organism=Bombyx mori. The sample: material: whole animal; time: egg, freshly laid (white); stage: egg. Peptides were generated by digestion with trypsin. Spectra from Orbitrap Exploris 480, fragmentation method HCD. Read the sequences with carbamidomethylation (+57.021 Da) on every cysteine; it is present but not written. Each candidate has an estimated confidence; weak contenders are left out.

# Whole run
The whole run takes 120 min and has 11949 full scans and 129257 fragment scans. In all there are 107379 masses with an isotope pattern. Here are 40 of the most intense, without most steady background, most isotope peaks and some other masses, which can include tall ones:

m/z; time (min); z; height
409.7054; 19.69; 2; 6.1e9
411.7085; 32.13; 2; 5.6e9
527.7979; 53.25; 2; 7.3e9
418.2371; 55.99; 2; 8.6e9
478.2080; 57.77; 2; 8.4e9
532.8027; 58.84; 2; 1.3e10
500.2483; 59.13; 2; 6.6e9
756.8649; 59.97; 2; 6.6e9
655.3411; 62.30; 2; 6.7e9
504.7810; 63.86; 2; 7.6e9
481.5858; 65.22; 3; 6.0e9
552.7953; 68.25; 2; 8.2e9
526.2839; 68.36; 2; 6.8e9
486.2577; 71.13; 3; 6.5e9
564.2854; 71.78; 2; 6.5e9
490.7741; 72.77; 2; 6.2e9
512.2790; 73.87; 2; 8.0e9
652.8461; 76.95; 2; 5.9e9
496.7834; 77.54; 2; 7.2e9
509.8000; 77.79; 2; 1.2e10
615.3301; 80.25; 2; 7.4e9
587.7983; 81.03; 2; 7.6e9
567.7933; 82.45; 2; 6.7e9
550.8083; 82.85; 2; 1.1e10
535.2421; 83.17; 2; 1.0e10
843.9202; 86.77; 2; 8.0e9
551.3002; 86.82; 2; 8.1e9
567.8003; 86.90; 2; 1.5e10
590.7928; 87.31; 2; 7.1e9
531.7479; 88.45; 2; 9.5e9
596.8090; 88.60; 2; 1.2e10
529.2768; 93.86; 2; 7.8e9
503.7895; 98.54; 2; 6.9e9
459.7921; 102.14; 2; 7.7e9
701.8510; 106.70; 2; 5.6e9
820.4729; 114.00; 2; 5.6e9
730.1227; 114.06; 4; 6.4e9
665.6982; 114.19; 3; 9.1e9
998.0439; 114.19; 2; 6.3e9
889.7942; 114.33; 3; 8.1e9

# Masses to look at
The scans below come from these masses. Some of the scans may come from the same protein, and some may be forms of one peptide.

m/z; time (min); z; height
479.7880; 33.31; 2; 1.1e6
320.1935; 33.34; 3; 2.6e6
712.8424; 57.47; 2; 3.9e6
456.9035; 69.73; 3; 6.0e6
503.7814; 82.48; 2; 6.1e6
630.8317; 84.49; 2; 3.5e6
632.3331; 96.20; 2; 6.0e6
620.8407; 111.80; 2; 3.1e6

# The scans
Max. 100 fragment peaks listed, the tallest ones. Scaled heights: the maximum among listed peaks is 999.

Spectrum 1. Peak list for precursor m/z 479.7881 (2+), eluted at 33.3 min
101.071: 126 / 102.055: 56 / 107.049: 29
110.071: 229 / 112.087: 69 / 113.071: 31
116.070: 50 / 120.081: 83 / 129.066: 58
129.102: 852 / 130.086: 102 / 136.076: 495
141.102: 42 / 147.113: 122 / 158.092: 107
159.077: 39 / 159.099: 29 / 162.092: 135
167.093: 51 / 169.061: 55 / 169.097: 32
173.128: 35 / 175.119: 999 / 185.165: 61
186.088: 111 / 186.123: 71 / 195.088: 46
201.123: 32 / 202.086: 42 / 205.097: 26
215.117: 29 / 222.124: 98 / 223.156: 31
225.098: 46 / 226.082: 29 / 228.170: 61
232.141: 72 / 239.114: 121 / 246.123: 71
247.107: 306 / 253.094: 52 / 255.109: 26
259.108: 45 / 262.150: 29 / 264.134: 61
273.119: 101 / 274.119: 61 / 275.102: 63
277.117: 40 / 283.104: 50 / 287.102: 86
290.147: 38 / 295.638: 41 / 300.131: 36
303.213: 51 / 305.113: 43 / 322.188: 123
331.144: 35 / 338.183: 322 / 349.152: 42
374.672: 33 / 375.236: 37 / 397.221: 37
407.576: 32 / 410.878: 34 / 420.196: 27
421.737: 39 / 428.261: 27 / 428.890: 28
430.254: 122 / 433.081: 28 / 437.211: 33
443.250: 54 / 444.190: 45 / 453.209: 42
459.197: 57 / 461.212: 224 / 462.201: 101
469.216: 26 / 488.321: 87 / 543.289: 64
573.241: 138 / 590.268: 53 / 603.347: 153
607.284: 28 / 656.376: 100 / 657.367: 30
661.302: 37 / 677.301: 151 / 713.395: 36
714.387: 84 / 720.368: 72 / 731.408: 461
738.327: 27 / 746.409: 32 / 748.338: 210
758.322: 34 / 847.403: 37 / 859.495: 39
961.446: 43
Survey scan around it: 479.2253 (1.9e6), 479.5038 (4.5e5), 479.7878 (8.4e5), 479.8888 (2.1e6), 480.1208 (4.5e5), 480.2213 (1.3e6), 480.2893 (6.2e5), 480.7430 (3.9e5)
Labelled peaks: y1 +R (175.119); y2 +S (262.150); y3 +I (375.236); y4 +L (488.321); y5 +D (603.347); y6 +Q (731.408); y7 +K (859.495); y7^2 (430.254); b2 +VK (228.170); y1-NH3 (158.092); y6-H2O (713.395); y6-NH3 (714.387); y7-NH3^2 (421.737); imm(Q) (101.071); imm(R-NH3) (112.087)
Possible identities:
  VKQDLISR | almost certain, 99%
Source protein: Ketoreductase domain-containing protein (A0A8R1WG76)

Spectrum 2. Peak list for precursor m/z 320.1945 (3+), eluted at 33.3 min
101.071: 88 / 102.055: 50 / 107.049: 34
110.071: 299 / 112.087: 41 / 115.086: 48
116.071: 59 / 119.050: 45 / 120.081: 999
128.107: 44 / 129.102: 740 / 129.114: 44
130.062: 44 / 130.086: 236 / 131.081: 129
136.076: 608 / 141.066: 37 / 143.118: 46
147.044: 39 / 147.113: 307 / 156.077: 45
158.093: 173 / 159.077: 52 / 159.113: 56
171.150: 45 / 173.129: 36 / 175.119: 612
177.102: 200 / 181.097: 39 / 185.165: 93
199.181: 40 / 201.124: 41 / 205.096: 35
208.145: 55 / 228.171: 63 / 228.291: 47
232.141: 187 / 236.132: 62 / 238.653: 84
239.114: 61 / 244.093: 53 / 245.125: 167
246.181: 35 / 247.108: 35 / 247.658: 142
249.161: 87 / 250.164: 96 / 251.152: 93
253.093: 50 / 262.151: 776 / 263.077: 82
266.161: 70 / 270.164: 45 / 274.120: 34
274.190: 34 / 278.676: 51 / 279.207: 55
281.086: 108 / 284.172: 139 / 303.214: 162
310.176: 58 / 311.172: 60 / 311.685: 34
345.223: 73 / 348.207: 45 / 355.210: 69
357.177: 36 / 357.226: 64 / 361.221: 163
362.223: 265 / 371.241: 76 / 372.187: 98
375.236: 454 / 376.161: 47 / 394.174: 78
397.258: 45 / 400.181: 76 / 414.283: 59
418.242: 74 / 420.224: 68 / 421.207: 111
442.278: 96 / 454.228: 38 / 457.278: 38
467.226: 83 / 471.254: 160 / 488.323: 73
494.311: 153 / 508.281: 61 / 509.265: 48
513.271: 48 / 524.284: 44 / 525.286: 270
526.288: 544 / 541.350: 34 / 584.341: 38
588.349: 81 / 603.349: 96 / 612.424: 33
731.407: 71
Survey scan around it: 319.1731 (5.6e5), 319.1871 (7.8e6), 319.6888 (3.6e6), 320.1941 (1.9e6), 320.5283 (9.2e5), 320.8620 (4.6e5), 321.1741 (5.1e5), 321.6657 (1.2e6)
Same neutral mass as scan 1, in a different charge state and at about the same time. Shared peaks include scan 1's b2, y1, y2, y3, y4, y5 and y6.
Labelled peaks: y1 +R (175.119); y2 +S (262.151); y3 +I (375.236); y4 +L (488.323); y5 +D (603.349); y6 +Q (731.407); b2 +VK (228.171); b4 +QD (471.254); b4^2 (236.132); b5 +L (584.341); y1-NH3 (158.093); y2-NH3 (245.125); y3-H2O (357.226); b4-NH3 (454.228); int(QDL) (357.177); int(KQD) (372.187); imm(Q) (101.071); imm(R-NH3) (112.087); imm(R) (129.114)
Possible identities:
  VKQDLISR | almost certain, 98%
Source protein: Ketoreductase domain-containing protein (A0A8R1WG76)

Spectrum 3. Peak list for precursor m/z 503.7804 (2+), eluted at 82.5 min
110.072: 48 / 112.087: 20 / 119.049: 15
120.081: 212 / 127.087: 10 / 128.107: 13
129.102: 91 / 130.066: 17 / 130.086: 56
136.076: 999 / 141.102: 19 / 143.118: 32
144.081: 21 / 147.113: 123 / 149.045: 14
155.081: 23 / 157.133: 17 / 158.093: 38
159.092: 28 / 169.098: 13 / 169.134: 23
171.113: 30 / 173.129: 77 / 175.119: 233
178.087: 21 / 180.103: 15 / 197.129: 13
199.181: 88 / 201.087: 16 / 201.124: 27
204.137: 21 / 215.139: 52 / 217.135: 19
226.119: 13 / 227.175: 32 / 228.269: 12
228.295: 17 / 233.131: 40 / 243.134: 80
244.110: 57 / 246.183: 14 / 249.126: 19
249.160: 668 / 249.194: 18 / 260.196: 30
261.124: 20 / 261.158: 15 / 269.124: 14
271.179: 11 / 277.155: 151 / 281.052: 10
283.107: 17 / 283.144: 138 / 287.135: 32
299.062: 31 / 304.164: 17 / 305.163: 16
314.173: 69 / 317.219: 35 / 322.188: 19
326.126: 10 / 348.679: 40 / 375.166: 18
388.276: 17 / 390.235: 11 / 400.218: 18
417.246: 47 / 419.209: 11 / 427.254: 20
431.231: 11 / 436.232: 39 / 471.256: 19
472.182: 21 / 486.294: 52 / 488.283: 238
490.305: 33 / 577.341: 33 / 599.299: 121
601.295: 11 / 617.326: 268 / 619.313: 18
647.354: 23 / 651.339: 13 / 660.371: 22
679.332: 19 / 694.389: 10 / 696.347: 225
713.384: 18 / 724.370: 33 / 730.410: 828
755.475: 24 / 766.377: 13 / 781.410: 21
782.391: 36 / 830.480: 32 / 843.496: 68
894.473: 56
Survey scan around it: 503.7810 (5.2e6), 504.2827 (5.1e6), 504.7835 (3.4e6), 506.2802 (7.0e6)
Labelled peaks: y1 +R (175.119); y2 +E (304.164); y3 +L (417.246); y4 +A (488.283); y5 +E (617.326); y6 +L (730.410); y7 +I (843.496); b2 +YI (277.155); b3 +L (390.235); y1-NH3 (158.093); y2-NH3 (287.135); y3-NH3 (400.218); y4-NH3 (471.256); y6-NH3 (713.384); a2 (249.160); int(IL-CO) (199.181); int(EA) (201.087); int(LE-CO) (215.139); int(IL) (227.175); int(LE) (243.134); int(LEA) (314.173); int(ILEA) (427.254); imm(R-NH3) (112.087); imm(Y) (136.076)
Possible identities:
  YILEALER | almost certain, 99%
Source protein: apyrase (A0A8R2QYU6)

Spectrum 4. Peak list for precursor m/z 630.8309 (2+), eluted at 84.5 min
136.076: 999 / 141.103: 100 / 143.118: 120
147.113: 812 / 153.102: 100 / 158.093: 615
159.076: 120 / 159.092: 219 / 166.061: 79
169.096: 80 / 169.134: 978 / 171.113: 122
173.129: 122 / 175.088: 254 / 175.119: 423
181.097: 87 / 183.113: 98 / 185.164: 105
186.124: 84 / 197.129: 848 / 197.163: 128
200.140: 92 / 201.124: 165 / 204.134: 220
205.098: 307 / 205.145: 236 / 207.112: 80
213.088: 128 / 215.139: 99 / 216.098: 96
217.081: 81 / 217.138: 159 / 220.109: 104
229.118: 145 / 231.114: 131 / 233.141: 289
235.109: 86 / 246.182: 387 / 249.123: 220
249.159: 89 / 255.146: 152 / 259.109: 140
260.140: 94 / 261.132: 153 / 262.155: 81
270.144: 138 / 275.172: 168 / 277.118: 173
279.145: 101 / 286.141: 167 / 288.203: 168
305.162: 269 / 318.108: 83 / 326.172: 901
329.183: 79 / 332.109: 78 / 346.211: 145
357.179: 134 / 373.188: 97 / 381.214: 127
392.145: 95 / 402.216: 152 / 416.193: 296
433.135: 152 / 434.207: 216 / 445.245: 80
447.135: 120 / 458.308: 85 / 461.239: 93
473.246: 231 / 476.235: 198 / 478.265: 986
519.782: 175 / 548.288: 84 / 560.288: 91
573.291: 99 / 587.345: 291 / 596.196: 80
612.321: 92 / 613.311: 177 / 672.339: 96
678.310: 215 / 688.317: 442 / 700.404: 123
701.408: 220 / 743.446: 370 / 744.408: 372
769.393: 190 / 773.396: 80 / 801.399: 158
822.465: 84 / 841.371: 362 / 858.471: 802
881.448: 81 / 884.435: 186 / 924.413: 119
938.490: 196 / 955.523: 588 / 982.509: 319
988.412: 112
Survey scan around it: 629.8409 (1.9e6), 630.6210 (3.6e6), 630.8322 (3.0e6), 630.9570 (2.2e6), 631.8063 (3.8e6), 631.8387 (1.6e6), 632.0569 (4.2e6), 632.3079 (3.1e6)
Labelled peaks: y1 +R (175.119); y4 +ALV (458.308); y7 +GVE (743.446); y8 +N[+0.9840] (858.471); y9 +P (955.523); y9^2 (478.265); b2 +FG (205.098); y1-NH3 (158.093); y9-NH3 (938.490); y10-H2O^2 (519.782); int(GVE) (286.141); int(GVEA) (357.179)
Possible identities:
  FGTPN[+0.9840]GVEALVR | almost certain, 99%
Source protein: Innexin (inx3, B7U9X6)

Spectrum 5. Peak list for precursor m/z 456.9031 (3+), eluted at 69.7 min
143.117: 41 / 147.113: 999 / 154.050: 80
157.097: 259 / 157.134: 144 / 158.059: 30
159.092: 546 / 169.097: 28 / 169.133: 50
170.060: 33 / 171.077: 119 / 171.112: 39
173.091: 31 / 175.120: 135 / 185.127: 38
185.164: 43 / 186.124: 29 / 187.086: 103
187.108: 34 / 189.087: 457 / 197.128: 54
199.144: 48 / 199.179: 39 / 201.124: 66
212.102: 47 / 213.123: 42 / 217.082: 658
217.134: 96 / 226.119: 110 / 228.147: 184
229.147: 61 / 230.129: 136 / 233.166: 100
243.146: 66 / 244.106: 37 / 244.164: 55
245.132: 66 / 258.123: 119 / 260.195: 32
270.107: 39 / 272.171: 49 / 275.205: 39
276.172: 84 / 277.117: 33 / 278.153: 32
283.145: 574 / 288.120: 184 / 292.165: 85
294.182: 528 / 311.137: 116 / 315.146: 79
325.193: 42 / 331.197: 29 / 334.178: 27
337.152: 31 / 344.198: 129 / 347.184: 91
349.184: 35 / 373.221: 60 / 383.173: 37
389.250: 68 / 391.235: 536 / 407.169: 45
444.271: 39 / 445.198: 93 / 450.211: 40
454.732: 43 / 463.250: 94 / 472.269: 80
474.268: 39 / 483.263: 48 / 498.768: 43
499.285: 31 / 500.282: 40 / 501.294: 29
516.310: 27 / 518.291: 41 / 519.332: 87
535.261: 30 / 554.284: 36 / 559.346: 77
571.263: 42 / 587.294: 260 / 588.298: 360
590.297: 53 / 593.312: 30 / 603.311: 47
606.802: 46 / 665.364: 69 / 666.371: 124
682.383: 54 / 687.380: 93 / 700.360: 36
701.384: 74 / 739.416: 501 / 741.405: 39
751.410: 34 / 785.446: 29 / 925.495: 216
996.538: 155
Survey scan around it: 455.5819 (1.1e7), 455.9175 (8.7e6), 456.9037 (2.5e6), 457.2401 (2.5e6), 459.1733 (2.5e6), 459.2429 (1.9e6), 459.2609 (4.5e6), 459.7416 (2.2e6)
Labelled peaks: y1 +K (147.113); y2 +F (294.182); y3 +P (391.235); y4 +K (519.332); y6 +GY (739.416); y7 +W (925.495); y7^2 (463.250); y8 +A (996.538); y8^2 (498.768); y10^2 +SE (606.802); b2 +GV (157.097); y2-H2O (276.172); y5-NH3 (665.364); y7-NH3^2 (454.732); y9-H2O^2 (554.284); b3-H2O (226.119); int(SEA-H2O) (270.107); int(SEA) (288.120); int(AWG) (315.146); imm(W) (159.092)
Possible identities:
  GVSEAWGYKPFK | almost certain, 99%
Source protein: apyrase (A0A8R2QYU6)
Likely also present: RAPFDLFENKK [z=3] - b2 (228.147); y3 (389.250); b4 (472.269); y4 (518.291); b5 (587.294)

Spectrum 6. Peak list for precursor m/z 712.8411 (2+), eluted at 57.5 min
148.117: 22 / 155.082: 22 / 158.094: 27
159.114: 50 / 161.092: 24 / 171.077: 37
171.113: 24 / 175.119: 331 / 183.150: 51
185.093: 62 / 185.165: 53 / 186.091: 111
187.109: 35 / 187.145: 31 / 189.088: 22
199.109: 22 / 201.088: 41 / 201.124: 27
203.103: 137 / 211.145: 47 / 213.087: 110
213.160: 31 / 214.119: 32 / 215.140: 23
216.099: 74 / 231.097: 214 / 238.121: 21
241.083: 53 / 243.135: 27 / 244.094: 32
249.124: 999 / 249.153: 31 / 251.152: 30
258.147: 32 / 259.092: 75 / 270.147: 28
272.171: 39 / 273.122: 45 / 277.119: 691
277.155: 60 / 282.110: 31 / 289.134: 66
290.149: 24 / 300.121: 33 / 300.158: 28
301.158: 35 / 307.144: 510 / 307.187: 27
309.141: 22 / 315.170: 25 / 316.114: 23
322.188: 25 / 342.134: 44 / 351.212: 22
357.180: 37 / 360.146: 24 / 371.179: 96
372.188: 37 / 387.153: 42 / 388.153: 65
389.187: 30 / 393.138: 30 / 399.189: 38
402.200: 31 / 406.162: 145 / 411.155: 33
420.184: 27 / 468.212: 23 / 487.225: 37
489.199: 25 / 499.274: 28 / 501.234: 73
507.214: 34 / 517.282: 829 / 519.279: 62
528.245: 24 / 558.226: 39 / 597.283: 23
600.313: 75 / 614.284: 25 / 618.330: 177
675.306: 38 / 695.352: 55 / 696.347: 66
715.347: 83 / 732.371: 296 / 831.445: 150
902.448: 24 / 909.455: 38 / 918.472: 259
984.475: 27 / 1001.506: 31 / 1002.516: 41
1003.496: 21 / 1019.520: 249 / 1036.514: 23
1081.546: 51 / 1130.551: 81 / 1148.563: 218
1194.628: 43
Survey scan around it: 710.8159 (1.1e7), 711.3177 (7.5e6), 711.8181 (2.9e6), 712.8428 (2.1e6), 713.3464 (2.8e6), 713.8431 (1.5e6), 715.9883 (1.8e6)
Labelled peaks: y2 +CK (307.144); y4 +PI (517.282); y5 +T (618.330); y6 +N (732.371); y7 +V (831.445); y8 +S (918.472); y9 +T (1019.520); y10 +E (1148.563); b2 +FE (277.119); b3 +E (406.162); b4 +T (507.214); y2-H2O (289.134); y4-H2O (499.274); y5-H2O (600.313); y6-NH3 (715.347); y9-H2O (1001.506); y10-H2O (1130.551); b3-H2O (388.153); b4-H2O (489.199); b6-H2O (675.306); a2 (249.124); int(SV-CO) (159.114); int(TS-CO) (161.092); int(TS-H2O) (171.077); int(TP-CO) (171.113); int(PI-CO) (183.150); int(SV) (187.109); int(TS) (189.088); int(TP) (199.109); int(ET-CO) (203.103); int(PI) (211.145); int(ET-H2O) (213.087); int(VN) (214.119); int(NT) (216.099); int(ET) (231.097); int(EE-H2O) (241.083); int(EE) (259.092); int(PIC) (371.179); int(TSVN) (402.200)
Possible identities:
  FEETSVNTPICK | almost certain, 99%
Source protein: apyrase (A0A8R2QYU6)

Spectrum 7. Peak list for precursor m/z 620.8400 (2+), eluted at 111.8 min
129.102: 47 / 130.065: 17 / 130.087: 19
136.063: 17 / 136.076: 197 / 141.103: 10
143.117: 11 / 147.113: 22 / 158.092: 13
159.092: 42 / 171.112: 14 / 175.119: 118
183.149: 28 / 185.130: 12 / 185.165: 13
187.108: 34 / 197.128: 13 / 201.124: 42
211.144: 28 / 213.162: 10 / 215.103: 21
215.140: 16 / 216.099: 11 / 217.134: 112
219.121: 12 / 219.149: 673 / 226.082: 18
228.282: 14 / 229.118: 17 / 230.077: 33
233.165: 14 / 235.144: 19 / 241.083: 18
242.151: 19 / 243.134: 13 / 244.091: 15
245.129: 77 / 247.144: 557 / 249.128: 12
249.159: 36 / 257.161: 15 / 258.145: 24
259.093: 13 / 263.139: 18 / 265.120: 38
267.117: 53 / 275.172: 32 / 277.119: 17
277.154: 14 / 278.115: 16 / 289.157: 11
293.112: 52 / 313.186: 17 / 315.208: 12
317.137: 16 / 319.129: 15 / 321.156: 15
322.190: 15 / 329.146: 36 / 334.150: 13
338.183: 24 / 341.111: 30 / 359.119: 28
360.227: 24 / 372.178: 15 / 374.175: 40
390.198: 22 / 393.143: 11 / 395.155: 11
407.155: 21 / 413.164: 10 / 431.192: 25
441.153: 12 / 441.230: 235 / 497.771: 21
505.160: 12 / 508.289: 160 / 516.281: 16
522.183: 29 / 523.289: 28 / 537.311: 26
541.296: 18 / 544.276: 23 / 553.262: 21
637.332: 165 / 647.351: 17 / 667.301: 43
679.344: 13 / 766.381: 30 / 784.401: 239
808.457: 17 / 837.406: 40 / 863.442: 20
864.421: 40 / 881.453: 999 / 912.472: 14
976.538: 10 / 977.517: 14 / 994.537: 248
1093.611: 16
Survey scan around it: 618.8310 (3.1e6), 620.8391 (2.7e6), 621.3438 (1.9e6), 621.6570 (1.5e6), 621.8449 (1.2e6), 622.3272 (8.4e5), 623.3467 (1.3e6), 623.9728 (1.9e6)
Labelled peaks: y1 +R (175.119); y2 +Y (338.183); y4 +GL (508.289); y5 +E (637.332); y6 +F (784.401); y7 +P (881.453); y7^2 (441.230); y8 +L (994.537); y8^2 (497.771); y9 +V (1093.611); b2 +FV (247.144); b3 +L (360.227); y1-NH3 (158.092); y2-NH3 (321.156); y7-H2O (863.442); y7-NH3 (864.421); y8-NH3 (977.517); a2 (219.149); int(GL-CO) (143.117); int(GL) (171.112); int(LP-CO) (183.149); int(VL-CO) (185.165); int(LP) (211.144); int(VL) (213.162); int(PF-CO) (217.134); int(PF) (245.129); int(LY-CO) (249.159); int(FE) (277.119); int(LY) (277.154); int(PFEG) (431.192); int(PFEGL) (544.276); imm(Y) (136.076)
Possible identities:
  FVLPFEGLYR | almost certain, 99%
Source protein: apyrase (A0A8R2QYU6)

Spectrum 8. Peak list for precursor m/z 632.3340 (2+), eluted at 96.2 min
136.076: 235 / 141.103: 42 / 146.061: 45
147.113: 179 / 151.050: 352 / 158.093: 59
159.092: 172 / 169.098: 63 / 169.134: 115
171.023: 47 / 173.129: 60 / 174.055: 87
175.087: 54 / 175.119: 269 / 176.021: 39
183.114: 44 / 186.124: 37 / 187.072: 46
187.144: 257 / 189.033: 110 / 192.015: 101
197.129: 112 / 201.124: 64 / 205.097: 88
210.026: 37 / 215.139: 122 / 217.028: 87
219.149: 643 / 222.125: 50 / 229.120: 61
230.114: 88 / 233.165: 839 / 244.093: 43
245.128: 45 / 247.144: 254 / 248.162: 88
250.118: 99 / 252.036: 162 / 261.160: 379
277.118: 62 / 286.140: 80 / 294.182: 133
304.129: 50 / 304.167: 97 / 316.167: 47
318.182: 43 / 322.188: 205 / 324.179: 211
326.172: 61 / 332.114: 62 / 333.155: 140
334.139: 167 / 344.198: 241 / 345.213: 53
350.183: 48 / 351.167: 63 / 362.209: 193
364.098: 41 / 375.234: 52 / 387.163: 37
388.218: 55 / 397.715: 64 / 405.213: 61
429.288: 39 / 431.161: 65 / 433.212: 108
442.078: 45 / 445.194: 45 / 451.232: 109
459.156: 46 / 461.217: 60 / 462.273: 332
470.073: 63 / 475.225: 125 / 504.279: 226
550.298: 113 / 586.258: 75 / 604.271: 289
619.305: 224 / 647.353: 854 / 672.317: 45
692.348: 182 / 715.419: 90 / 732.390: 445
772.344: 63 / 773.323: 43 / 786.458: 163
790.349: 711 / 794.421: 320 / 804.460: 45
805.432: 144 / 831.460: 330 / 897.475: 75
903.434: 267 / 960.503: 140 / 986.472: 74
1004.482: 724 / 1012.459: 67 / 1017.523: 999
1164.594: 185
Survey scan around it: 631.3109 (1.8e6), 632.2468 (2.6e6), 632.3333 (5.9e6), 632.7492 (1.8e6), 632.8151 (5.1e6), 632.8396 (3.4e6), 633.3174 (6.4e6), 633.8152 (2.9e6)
Labelled peaks: y1 +R (175.119); y3 +LS (375.234); y4 +E (504.279); y5 +D (619.305); y6 +L (732.390); y7 +V (831.460); y8 +E (960.503); y9 +G (1017.523); y10 +F (1164.594); b2 +VF (247.144); b3 +G (304.167); b4 +E (433.212); y1-NH3 (158.093); y2-NH3 (245.128); a2 (219.149); a4 (405.213); int(GEV) (286.140); int(FGE) (334.139); int(DELS) (445.194)
Possible identities:
  VFGEVLDELSR | almost certain, 99%
Source protein: Innexin (inx3, B7U9X6)

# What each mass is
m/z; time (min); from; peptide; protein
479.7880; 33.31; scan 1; VKQDLISR; Ketoreductase domain-containing protein (A0A8R1WG76)
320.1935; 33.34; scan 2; VKQDLISR; Ketoreductase domain-containing protein (A0A8R1WG76)
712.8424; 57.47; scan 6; FEETSVNTPICK; apyrase (A0A8R2QYU6)
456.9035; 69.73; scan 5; GVSEAWGYKPFK; apyrase (A0A8R2QYU6)
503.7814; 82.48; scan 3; YILEALER; apyrase (A0A8R2QYU6)
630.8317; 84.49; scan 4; FGTPN[+0.9840]GVEALVR; inx3
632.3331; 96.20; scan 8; VFGEVLDELSR; inx3
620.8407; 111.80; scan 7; FVLPFEGLYR; apyrase (A0A8R2QYU6)

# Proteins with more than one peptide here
- Scans 3, 5, 6 and 7: 4 peptides of apyrase (A0A8R2QYU6). These scans cover residues 18-27, 80-91 and 461-480 of its 579 residues.
- Scans 4 and 8: 2 peptides of Innexin (inx3, B7U9X6). These scans cover residues 310-321 and 342-352 of its 385 residues.